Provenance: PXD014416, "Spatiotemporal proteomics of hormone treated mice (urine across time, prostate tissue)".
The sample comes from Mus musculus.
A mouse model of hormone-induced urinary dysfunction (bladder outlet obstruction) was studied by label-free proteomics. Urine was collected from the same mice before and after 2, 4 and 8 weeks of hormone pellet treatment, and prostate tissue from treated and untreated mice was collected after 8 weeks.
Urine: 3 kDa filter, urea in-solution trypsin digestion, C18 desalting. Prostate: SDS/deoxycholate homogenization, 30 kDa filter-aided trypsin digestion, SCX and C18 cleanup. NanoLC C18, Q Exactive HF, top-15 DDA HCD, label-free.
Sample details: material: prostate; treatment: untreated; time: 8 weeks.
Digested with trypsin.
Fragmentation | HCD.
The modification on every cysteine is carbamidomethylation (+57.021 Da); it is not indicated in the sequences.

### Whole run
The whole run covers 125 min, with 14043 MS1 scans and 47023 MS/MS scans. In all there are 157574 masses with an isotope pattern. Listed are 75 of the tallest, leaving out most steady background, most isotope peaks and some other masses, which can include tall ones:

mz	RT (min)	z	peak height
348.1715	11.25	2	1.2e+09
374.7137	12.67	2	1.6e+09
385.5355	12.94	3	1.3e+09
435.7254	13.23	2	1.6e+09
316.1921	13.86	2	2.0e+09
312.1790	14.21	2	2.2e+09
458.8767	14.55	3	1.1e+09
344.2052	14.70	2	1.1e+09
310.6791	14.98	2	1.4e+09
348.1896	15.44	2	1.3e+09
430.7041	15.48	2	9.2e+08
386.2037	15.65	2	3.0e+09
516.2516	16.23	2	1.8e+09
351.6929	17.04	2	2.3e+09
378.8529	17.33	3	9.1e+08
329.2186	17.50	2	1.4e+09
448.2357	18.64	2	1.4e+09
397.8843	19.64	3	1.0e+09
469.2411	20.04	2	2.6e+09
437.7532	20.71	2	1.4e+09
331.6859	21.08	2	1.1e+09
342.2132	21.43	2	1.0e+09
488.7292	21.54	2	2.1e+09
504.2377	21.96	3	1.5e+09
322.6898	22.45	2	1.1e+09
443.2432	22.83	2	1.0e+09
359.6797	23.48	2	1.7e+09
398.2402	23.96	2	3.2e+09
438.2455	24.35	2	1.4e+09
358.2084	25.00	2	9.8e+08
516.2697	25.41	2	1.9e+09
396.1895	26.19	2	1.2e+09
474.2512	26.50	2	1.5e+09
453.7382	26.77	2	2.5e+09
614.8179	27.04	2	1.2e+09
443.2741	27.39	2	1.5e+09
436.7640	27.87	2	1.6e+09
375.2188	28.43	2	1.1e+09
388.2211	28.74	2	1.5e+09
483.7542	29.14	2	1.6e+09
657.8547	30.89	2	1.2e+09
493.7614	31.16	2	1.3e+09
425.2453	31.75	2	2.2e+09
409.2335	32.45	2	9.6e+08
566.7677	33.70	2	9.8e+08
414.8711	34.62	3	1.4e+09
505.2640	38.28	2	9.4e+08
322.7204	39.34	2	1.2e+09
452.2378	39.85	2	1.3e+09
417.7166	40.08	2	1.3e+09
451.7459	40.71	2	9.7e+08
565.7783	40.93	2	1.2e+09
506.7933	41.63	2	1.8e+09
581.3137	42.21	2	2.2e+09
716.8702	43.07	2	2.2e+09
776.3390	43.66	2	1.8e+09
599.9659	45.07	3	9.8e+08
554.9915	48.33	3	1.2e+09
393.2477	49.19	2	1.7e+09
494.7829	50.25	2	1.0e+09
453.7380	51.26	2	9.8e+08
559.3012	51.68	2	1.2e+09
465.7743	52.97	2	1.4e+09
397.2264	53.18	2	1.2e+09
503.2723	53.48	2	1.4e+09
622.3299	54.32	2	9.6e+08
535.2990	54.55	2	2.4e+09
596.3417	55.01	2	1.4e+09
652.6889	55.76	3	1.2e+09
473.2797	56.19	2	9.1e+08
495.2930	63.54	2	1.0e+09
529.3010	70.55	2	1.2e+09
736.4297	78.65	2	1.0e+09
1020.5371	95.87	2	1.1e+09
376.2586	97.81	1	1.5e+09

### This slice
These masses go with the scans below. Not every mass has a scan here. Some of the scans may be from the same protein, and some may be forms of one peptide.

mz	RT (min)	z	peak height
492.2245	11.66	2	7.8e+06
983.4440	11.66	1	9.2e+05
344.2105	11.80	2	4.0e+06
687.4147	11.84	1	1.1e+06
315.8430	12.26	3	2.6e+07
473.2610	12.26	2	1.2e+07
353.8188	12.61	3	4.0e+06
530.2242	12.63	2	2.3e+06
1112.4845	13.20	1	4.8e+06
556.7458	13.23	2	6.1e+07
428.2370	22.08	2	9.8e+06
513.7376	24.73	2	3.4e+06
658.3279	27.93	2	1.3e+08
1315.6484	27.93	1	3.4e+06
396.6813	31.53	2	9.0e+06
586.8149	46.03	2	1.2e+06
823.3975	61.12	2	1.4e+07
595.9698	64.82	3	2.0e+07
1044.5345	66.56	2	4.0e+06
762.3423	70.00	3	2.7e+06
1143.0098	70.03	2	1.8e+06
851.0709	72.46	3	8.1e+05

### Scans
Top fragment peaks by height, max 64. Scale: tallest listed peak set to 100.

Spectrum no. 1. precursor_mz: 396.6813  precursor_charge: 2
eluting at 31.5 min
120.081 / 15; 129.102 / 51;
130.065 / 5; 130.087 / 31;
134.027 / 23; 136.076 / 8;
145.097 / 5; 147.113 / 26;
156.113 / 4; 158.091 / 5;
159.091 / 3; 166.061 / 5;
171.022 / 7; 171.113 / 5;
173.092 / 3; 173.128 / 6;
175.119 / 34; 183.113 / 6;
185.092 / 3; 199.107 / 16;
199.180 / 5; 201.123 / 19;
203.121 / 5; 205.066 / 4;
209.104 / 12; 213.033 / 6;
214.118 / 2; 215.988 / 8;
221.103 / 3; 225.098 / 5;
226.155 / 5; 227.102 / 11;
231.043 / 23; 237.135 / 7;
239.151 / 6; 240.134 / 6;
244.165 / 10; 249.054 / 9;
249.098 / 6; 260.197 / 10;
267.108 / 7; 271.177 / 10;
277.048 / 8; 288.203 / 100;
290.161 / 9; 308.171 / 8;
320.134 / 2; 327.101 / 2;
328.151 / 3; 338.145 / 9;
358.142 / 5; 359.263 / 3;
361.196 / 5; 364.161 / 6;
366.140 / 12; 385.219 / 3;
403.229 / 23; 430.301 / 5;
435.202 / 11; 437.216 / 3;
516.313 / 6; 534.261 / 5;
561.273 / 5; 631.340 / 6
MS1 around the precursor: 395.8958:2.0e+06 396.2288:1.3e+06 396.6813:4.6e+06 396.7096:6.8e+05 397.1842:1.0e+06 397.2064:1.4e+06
Proposed peptide: [+42.0106]-GVEGCTK
Match confidence: 85%
Source protein: CD81 antigen (Cd81, P35762)
Peak identities: y1 147.11; b2 199.11; b3 328.15; y1-H2O 129.10; y1-NH3 130.09; a2 171.11

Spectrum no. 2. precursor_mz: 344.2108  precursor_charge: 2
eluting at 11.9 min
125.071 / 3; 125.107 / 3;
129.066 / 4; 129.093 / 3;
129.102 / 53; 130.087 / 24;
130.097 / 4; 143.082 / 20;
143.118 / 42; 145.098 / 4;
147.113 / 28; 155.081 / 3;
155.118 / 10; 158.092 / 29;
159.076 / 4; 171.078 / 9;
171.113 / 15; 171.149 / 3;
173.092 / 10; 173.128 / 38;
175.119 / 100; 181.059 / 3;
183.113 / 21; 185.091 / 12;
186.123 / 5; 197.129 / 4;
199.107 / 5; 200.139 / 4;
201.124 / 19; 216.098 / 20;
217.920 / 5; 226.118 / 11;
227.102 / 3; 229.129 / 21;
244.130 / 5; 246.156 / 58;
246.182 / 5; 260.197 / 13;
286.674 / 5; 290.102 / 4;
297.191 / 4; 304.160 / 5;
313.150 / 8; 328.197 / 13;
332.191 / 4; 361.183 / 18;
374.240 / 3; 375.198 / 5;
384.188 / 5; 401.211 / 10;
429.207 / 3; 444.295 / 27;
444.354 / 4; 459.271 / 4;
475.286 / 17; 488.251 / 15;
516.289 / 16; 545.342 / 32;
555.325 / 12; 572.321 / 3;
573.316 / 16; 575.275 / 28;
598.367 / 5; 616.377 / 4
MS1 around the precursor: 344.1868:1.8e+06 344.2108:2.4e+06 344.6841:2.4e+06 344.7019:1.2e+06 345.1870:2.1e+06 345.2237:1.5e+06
Proposed peptide: AATVVAR
Match confidence: 95%
Source protein: cAMP-dependent protein kinase type I-alpha regulatory subunit (Prkar1a, Q9DBC7) (or a close relative)
Peak identities: y1 175.12; y2 246.16; y4 444.30; y5 545.34; y6 616.38; b2 143.08; b3 244.13; y1-NH3 158.09; y2-NH3 229.13; y3-NH3 328.20; y6-H2O 598.37; b2-H2O 125.07; b3-H2O 226.12

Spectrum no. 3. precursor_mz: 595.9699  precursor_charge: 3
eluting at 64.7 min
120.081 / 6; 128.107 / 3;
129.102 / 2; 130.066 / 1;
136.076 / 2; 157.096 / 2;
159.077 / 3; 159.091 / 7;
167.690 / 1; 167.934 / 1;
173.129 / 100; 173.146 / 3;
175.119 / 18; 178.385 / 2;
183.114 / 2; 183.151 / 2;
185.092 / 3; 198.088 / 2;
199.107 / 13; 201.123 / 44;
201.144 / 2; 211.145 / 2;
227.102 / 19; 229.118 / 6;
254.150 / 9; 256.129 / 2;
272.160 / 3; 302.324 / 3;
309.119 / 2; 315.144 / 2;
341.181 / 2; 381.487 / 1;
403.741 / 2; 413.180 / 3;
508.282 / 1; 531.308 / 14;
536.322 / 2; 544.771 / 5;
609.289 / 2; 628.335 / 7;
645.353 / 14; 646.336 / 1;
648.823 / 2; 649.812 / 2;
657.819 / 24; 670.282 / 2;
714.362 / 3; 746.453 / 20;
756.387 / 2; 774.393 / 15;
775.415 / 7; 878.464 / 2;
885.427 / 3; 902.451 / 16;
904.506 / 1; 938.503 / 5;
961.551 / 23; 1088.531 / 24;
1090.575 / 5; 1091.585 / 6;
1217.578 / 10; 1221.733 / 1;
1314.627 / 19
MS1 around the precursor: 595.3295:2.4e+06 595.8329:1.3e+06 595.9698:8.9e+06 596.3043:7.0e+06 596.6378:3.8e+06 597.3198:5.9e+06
Proposed peptide: SLASLPEWQENPMKR
Match confidence: 99%
Source protein: TRPM8 channel-associated factor 3 (Tcaf3, Q6QR59)
Peak identities: y1 175.12; y4 531.31; y5 645.35; y6 774.39; y7 902.45; y8 1088.53; y8(2+) 544.77; y9 1217.58; y9(2+) 609.29; y10 1314.63; y10(2+) 657.82; y11(2+) 714.36; b2 201.12; b3 272.16; y6-H2O 756.39; y7-NH3 885.43; b2-H2O 183.11; b3-H2O 254.15; b4-H2O 341.18; a2 173.13; int. AS 159.08; int. LP-CO 183.15; int. PE-CO 199.11; int. LP 211.15; int. PE 227.10; int. WQ 315.14; int. PEW 413.18; int. PEWQE 670.28; immonium W 159.09

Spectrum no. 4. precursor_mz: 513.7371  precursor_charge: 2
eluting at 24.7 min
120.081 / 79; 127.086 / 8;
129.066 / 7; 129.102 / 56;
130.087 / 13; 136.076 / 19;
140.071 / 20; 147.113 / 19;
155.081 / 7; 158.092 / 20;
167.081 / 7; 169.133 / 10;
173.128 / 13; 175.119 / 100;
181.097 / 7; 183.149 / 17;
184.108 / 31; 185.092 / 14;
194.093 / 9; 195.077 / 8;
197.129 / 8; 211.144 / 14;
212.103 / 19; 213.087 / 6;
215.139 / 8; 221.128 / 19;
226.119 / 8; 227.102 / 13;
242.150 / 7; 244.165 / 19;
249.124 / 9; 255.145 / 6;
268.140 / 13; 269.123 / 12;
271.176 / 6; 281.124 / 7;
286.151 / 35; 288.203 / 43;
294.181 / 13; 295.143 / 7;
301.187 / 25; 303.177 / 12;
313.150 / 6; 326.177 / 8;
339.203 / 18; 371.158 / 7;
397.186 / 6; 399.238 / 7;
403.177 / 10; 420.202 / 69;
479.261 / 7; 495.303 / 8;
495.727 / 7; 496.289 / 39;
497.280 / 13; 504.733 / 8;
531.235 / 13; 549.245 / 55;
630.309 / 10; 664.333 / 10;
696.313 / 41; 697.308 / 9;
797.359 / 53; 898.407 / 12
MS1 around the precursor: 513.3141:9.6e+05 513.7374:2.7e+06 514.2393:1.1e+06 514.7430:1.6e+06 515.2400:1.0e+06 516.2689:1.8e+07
Proposed peptide: QTTFEGGMR
Match confidence: 99%
Source protein: N-acetylgalactosamine-6-sulfatase (Galns, Q571E4)
Peak identities: y1 175.12; y4 420.20; y5 549.25; y6 696.31; y7 797.36; y8 898.41; y1-NH3 158.09; y4-NH3 403.18; y5-H2O 531.24; b2-H2O 212.10; b2-NH3 213.09; b3-H2O 313.15; prec-H2O(2+) 504.73; int. TF-CO 221.13; int. TF 249.12; immonium F 120.08

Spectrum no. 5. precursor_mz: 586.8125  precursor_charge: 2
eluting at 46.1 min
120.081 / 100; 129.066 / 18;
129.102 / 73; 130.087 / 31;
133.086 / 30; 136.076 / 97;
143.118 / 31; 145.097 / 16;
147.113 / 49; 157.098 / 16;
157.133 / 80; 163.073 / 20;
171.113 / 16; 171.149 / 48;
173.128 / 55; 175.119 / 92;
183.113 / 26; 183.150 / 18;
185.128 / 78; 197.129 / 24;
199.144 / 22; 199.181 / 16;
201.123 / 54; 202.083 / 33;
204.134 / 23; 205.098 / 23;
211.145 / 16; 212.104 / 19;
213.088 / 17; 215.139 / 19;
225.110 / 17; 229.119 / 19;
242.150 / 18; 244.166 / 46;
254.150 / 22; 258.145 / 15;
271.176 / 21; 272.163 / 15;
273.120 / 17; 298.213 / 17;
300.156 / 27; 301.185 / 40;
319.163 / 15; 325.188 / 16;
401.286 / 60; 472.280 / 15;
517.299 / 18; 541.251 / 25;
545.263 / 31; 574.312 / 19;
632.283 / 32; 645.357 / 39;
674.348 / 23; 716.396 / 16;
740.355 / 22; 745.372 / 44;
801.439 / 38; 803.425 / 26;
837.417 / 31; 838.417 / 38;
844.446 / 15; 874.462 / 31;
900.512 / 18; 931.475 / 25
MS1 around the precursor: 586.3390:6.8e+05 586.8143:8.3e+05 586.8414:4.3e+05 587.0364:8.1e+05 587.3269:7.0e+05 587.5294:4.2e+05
Proposed peptide: GALSVISEDGPK
Match confidence: 99%
Source protein: FHF complex subunit HOOK interacting protein 2A (Fhip2a, Q8CDM8)
Peak identities: y1 147.11; y2 244.17; y3 301.19; y5 545.26; y6 632.28; y7 745.37; y8 844.45; y9 931.48; b2 129.07; b3 242.15; y1-H2O 129.10; y1-NH3 130.09

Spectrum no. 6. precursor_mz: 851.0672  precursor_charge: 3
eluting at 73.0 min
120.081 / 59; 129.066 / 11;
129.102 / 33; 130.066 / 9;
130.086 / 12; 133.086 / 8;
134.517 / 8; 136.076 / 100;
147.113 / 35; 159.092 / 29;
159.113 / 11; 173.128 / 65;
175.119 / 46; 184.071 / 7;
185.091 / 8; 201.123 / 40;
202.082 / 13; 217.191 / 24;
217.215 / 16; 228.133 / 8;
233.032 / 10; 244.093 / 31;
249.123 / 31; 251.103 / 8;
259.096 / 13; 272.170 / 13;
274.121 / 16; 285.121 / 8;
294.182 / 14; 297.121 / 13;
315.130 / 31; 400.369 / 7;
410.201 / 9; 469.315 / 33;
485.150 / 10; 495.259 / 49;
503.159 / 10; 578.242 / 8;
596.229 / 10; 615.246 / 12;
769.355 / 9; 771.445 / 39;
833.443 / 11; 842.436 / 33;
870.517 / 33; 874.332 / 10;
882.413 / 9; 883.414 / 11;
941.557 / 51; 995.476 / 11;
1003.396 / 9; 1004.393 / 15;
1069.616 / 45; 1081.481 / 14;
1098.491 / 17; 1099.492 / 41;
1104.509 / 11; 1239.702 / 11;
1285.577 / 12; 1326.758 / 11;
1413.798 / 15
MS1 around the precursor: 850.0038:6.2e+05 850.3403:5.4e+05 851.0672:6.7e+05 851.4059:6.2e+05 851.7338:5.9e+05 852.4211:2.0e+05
Proposed peptide: unknown

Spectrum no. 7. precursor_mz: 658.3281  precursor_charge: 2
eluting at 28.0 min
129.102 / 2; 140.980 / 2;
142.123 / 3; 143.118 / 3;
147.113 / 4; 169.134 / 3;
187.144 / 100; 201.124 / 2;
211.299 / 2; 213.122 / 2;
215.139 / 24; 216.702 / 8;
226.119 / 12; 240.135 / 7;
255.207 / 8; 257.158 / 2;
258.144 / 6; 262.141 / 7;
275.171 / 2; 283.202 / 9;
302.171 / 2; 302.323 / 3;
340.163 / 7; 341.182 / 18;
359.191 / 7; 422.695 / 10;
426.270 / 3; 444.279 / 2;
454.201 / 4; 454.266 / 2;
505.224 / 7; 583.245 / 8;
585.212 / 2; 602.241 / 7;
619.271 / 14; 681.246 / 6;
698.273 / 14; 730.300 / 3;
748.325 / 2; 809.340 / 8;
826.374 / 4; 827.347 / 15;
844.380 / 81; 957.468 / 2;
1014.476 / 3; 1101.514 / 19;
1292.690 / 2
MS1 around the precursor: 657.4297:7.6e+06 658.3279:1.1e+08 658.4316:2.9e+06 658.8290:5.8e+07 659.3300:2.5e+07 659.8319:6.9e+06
Proposed peptide: TLSGLPQNNEDK
Match confidence: 99%
Source protein: TRPM8 channel-associated factor 3 (Tcaf3, Q6QR59)
Peak identities: y1 147.11; y2 262.14; y4 505.22; y5 619.27; y7 844.38; y7(2+) 422.70; y8 957.47; y9 1014.48; y10 1101.51; b2 215.14; b3 302.17; b4 359.19; y1-H2O 129.10; y5-NH3 602.24; y6-NH3 730.30; y7-H2O 826.37; y7-NH3 827.35; b4-H2O 341.18; b5-H2O 454.27; a2 187.14; int. LS 201.12; int. PQ 226.12; int. LSG-H2O 240.14; int. LSG 258.14; int. PQN 340.16; int. PQNNE 583.25; int. PQNNED 698.27

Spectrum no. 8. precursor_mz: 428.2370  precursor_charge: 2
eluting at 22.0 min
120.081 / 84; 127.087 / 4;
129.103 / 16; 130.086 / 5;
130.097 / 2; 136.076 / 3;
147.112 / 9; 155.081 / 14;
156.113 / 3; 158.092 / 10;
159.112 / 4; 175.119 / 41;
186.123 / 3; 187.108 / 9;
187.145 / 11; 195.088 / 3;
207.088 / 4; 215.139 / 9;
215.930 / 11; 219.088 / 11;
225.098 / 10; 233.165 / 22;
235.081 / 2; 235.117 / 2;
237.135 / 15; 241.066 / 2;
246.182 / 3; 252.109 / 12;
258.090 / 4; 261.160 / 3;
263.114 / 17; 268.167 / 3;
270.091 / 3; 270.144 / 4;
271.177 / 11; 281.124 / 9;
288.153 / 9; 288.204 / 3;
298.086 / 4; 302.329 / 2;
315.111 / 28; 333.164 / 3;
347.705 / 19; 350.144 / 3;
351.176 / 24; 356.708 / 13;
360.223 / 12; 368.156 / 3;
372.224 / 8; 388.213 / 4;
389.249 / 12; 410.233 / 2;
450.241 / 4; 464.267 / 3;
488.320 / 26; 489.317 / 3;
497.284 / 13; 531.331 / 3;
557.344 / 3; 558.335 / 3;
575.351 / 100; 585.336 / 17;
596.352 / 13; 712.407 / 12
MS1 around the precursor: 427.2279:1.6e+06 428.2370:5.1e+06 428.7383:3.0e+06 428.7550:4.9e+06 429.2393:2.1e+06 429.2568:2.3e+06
Proposed peptide: [+42.0106]-THSVTLR
Match confidence: 99%
Source protein: PDZ and LIM domain protein 4 (Pdlim4, P70271)
Peak identities: y1 175.12; y2 288.20; y3 389.25; y4 488.32; y5 575.35; y6 712.41; y6(2+) 356.71; b2 281.12; b3 368.16; y1-NH3 158.09; y2-NH3 271.18; y3-NH3 372.22; y5-H2O 557.34; y6-H2O(2+) 347.71; b2-H2O 263.11; b3-H2O 350.14; int. SV-CO 159.11; int. SV 187.11; int. TL-CO 187.15; int. HS-H2O 207.09; int. TL 215.14; int. HS 225.10; int. SVT-H2O 270.14; int. SVT 288.15

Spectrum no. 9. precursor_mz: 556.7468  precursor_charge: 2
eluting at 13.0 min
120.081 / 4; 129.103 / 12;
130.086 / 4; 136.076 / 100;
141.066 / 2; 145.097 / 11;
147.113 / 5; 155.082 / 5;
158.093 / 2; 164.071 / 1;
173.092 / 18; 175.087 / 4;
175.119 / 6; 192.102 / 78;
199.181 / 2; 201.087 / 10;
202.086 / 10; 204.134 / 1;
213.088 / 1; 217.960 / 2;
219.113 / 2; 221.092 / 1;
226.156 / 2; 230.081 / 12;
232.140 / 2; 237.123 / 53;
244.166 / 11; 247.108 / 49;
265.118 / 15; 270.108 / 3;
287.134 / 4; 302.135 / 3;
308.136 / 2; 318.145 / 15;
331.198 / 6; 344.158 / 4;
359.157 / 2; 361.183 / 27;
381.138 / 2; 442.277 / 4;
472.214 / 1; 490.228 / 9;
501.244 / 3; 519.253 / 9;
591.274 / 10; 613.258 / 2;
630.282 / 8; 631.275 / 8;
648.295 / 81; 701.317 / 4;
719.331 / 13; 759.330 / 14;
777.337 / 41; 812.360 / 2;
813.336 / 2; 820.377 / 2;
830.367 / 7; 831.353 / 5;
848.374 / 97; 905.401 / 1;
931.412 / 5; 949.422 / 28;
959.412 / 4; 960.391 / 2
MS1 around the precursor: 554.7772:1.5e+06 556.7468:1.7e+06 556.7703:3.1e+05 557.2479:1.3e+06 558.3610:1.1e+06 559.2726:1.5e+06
Proposed peptide: YTAEGTEGRE
Match confidence: 99%
Source protein: TRPM8 channel-associated factor 3 (Tcaf3, Q6QR59)
Peak identities: y3 361.18; y4 490.23; y5 591.27; y6 648.30; y7 777.34; y8 848.37; y9 949.42; b2 265.12; y2-NH3 287.13; y3-NH3 344.16; y4-H2O 472.21; y6-H2O 630.28; y7-H2O 759.33; y8-H2O 830.37; y8-NH3 831.35; y9-H2O 931.41; b2-H2O 247.11; b3-H2O 318.15; a2 237.12; int. TA-CO 145.10; int. TA-H2O 155.08; int. TA 173.09; int. AE 201.09; int. TAE 302.14; int. TAEG 359.16; immonium Y 136.08

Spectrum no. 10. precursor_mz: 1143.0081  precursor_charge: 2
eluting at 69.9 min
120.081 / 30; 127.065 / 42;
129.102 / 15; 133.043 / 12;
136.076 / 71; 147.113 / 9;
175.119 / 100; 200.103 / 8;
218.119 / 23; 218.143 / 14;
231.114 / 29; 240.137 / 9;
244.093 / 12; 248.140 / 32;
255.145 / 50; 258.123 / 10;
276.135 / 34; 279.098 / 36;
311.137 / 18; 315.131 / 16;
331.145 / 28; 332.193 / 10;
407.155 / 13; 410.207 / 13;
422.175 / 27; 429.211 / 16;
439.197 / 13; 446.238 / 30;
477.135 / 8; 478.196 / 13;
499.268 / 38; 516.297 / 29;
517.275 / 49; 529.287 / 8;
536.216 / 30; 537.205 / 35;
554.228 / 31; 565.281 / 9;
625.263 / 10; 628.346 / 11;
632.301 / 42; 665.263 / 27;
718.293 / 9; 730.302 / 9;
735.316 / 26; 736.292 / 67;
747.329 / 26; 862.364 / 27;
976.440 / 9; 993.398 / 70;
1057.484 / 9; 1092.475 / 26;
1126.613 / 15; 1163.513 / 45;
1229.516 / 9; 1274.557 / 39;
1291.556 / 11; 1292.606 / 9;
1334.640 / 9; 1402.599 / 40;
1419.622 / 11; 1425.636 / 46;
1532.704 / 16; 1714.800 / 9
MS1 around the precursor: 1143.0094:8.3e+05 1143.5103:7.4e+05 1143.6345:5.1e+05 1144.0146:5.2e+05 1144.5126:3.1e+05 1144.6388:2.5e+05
Proposed peptide: QFYDQALQQAVMDDDANNAK
Match confidence: 99%
Source protein: CD81 antigen (Cd81, P35762)
Peak identities: y1 147.11; y3 332.19; y4 446.24; y5 517.28; y6 632.30; y7 747.33; y8 862.36; y9 993.40; y10 1092.48; y11 1163.51; y12 1291.56; y13 1419.62; y14 1532.70; b2 276.14; b3 439.20; b4 554.23; y1-H2O 129.10; y4-NH3 429.21; y7-NH3 730.30; y12-NH3 1274.56; y13-NH3 1402.60; y16-NH3 1714.80; b2-H2O 258.12; b3-NH3 422.18; b4-H2O 536.22; b4-NH3 537.21; b5-NH3 665.26; b6-H2O 735.32; b6-NH3 736.29; b8-H2O 976.44; a2 248.14; int. QA 200.10; int. DQ 244.09; int. YD 279.10; int. DQA 315.13; int. YDQ 407.16; int. YDQA 478.20; immonium F 120.08; immonium Y 136.08

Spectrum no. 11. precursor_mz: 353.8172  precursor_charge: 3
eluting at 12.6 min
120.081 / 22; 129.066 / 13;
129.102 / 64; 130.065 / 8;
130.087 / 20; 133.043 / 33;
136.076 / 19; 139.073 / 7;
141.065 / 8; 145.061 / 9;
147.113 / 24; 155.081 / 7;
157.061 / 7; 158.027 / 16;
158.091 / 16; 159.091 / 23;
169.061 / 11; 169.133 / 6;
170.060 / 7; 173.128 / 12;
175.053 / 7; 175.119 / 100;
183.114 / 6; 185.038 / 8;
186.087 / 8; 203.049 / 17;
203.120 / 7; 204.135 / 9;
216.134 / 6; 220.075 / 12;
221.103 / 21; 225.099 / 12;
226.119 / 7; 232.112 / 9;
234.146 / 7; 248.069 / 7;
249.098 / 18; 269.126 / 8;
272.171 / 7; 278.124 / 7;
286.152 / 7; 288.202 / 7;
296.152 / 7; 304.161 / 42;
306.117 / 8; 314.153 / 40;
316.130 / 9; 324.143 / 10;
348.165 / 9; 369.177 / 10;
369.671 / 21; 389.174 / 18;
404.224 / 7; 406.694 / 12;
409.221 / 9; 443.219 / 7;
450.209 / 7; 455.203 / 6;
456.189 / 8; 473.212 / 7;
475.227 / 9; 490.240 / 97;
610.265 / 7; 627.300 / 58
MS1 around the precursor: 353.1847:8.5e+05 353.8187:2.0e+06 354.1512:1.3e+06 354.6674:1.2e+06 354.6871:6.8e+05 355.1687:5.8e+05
Proposed peptide: CSGQHWER
Match confidence: 99%
Source protein: Stromal cell-derived factor 2-like protein 1 (Sdf2l1, Q9ESP1)
Peak identities: y1 175.12; y2 304.16; y3 490.24; y4 627.30; y4(2+) 314.15; y6(2+) 406.69; y7(2+) 450.21; b2 248.07; y1-NH3 158.09; y2-H2O 286.15; y3-NH3 473.21; y5-H2O(2+) 369.18; y5-NH3(2+) 369.67; a1 133.04; a2 220.08; int. SG 145.06; int. GQ 186.09; int. HW-CO 296.15; int. WE 316.13; int. HW 324.14; immonium W 159.09

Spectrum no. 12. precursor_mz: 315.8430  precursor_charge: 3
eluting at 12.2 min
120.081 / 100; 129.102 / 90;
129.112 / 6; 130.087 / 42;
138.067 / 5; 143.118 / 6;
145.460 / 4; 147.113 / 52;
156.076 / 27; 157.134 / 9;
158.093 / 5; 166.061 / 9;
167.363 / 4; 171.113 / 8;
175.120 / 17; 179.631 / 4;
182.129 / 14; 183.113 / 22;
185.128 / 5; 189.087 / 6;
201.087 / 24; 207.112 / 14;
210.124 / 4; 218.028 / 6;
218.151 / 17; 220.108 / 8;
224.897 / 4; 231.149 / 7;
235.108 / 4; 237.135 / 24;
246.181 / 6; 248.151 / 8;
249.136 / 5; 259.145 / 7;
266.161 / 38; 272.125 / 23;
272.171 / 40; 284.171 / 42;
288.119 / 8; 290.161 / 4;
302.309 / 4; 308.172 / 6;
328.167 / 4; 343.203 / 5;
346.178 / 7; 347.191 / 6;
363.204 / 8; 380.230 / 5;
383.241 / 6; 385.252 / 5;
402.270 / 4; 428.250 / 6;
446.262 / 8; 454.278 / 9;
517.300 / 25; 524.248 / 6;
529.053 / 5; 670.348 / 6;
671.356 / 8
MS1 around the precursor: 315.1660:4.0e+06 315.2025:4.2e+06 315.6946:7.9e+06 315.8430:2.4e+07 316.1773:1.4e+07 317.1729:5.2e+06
Proposed peptide: KFSEAVHK
Match confidence: 99%
Source protein: TRPM8 channel-associated factor 3 (Tcaf3, Q6QR59)
Peak identities: y1 147.11; y2 284.17; y3 383.24; y4 454.28; y6 670.35; b3 363.20; y1-H2O 129.10; y1-NH3 130.09; y2-H2O 266.16; b2-NH3 259.15; b3-NH3 346.18; int. SEA 288.12; int. AVH 308.17; immonium F 120.08

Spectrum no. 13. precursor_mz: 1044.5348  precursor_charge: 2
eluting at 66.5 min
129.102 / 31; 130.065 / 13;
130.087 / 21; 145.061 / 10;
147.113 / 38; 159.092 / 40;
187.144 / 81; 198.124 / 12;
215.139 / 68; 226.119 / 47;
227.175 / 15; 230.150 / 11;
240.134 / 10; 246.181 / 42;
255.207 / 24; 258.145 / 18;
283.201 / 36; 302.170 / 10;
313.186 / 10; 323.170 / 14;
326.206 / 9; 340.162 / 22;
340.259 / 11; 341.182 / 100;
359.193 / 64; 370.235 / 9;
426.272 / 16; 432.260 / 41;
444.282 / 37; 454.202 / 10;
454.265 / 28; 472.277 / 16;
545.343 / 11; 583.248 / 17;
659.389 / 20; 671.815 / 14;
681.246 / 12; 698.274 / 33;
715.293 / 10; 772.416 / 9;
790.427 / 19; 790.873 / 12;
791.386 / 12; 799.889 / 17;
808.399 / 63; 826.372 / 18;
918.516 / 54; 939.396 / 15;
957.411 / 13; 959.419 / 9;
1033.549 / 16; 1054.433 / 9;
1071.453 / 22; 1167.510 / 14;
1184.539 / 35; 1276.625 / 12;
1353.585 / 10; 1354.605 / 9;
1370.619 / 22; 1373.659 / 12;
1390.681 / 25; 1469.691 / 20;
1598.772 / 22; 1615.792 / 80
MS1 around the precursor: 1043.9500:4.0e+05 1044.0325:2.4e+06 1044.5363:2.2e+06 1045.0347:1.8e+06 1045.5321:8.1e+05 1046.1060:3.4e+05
Proposed peptide: TLSGLPQNNEDKMNLWVK at M+1
Match confidence: 99%
Source protein: TRPM8 channel-associated factor 3 (Tcaf3, Q6QR59)
Peak identities: y1 147.11; y2 246.18; y3 432.26; y4 545.34; y5 659.39; y6 790.43; y7 918.52; y8 1033.55; y10 1276.63; y11 1390.68; y13 1615.79; y13(2+) 808.40; b2 215.14; b3 302.17; b4 359.19; b5 472.28; y1-H2O 129.10; y1-NH3 130.09; y11-NH3 1373.66; y13-NH3 1598.77; y13-NH3(2+) 799.89; b4-H2O 341.18; b5-H2O 454.27; a2 187.14; a5 444.28; int. SG 145.06; int. PQ-CO 198.12; int. PQ 226.12; int. LSG-H2O 240.13; int. LSG 258.15; int. PQN 340.16; int. PQNN 454.20; int. PQNNE 583.25; int. PQNNED 698.27; immonium W 159.09

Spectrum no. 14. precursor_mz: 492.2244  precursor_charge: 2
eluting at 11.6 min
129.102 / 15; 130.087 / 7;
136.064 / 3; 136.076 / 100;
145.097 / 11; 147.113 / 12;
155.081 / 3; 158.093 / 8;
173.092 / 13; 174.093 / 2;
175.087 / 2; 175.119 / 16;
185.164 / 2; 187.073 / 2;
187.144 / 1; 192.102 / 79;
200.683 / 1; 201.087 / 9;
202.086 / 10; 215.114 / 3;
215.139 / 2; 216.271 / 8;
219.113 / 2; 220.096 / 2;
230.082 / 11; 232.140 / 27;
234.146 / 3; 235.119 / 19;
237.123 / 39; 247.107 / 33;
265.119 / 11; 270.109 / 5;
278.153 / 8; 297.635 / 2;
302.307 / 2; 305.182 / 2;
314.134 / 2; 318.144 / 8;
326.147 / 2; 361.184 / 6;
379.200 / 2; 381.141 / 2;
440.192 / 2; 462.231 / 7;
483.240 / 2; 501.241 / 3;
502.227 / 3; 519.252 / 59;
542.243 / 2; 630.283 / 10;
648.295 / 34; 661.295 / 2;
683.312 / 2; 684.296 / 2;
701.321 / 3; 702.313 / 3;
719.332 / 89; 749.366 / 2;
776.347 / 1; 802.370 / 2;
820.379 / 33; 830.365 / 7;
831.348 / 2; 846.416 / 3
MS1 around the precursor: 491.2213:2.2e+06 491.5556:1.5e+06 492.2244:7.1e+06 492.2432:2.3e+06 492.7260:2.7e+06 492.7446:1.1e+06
Relative to scan 9, the neutral mass is about 129.04 Da lighter. Recurring here: scan 9's b2. Moved by the same mass: scan 9's y3 to 232.14 (y2 here), y4 to 361.18 (y3 here), y5 to 462.23 (y4 here), y6 to 519.25 (y5 here), y7 to 648.30 (y6 here).
Proposed peptide: YTAEGTEGR
Match confidence: 99%
Source protein: TRPM8 channel-associated factor 3 (Tcaf3, Q6QR59)
Peak identities: y1 175.12; y2 232.14; y3 361.18; y4 462.23; y5 519.25; y6 648.30; y7 719.33; y8 820.38; b2 265.12; y1-NH3 158.09; y2-NH3 215.11; y5-H2O 501.24; y5-NH3 502.23; y6-H2O 630.28; y7-H2O 701.32; y8-H2O 802.37; b2-H2O 247.11; b3-H2O 318.14; a2 237.12; int. TA-CO 145.10; int. TA-H2O 155.08; int. TA 173.09; int. EG 187.07; int. AE 201.09; immonium Y 136.08; int. TA+i 174.09

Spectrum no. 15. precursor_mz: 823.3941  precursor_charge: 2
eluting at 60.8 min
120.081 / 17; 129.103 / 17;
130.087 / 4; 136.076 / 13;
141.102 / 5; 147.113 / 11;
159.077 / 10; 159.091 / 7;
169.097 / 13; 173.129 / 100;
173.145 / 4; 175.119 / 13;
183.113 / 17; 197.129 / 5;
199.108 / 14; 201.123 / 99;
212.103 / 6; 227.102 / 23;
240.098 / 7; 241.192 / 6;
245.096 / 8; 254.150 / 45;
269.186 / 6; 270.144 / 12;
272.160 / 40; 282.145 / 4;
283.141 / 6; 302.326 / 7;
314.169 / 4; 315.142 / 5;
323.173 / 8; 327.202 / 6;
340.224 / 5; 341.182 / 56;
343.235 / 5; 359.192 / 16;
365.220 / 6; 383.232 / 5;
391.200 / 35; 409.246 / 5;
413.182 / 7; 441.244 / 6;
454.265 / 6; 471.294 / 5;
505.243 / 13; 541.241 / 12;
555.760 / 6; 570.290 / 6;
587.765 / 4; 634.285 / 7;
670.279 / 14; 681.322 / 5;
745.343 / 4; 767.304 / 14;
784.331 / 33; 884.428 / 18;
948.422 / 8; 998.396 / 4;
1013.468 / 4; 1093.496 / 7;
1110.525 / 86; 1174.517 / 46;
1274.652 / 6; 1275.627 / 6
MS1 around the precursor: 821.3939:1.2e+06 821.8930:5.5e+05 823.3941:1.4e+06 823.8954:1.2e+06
Compared with scan 3, the neutral mass is about 140.11 Da lighter. Recurring here: that scan's b2 and b3. Shifted by that mass: that scan's y4 to 391.20 (y3 here), y5 to 505.24 (y4 here), y6 to 634.29 (y5 here), y8 to 948.42 (y7 here), y10 to 1174.52 (y9 here).
Proposed peptide: SLASLPEWQENPM[+15.9949]K
Match confidence: 99%
Source protein: TRPM8 channel-associated factor 3 (Tcaf3, Q6QR59)
Peak identities: y1 147.11; y3 391.20; y4 505.24; y5 634.29; y7 948.42; y9 1174.52; y9(2+) 587.77; b2 201.12; b3 272.16; b4 359.19; y1-H2O 129.10; y1-NH3 130.09; y3-CH4SO 327.20; y4-CH4SO 441.24; y5-CH4SO 570.29; y7-CH4SO 884.43; y8-CH4SO 1013.47; y9-CH4SO 1110.53; y9-CH4SO(2+) 555.76; b2-H2O 183.11; b3-H2O 254.15; b4-H2O 341.18; b5-H2O 454.27; a2 173.13; int. AS 159.08; int. PE-CO 199.11; int. NP 212.10; int. PE 227.10; int. PM[+15.9949] 245.10; int. WQ 315.14; int. PEW 413.18; int. PEWQ 541.24; int. PEWQE 670.28; immonium W 159.09

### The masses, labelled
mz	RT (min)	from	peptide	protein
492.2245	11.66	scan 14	YTAEGTEGR	Tcaf3
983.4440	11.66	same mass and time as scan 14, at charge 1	YTAEGTEGR	Tcaf3
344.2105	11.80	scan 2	AATVVAR	Prkar1a (or a close relative)
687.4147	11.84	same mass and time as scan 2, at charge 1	AATVVAR	Prkar1a (or a close relative)
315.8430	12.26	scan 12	KFSEAVHK	Tcaf3
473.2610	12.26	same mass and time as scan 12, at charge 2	KFSEAVHK	Tcaf3
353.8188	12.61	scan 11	CSGQHWER	Sdf2l1
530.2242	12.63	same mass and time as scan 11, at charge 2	CSGQHWER	Sdf2l1
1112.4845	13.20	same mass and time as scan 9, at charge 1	YTAEGTEGRE	Tcaf3
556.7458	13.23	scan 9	YTAEGTEGRE	Tcaf3
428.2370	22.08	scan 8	[+42.0106]-THSVTLR	Pdlim4
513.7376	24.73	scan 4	QTTFEGGMR	Galns
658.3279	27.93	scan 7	TLSGLPQNNEDK	Tcaf3
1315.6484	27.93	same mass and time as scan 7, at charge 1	TLSGLPQNNEDK	Tcaf3
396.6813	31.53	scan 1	[+42.0106]-GVEGCTK	Cd81
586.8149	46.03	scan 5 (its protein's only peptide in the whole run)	GALSVISEDGPK	Fhip2a (rests on one peptide)
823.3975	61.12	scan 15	SLASLPEWQENPM[+15.9949]K	Tcaf3
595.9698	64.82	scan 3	SLASLPEWQENPMKR	Tcaf3
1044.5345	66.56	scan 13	TLSGLPQNNEDKMNLWVK at M+1	Tcaf3
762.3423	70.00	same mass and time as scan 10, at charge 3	QFYDQALQQAVMDDDANNAK	Cd81
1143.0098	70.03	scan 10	QFYDQALQQAVMDDDANNAK	Cd81
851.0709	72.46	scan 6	unassigned	-

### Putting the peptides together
- Scans 1 and 10: 2 peptides of CD81 antigen (Cd81, P35762). These scans cover residues 2-8 and 125-144 of its 236 residues.
- Scans 3, 7, 9, 12, 13, 14 and 15: 7 peptides of TRPM8 channel-associated factor 3 (Tcaf3, Q6QR59). These scans cover residues 845-870 and 890-914 of its 914 residues.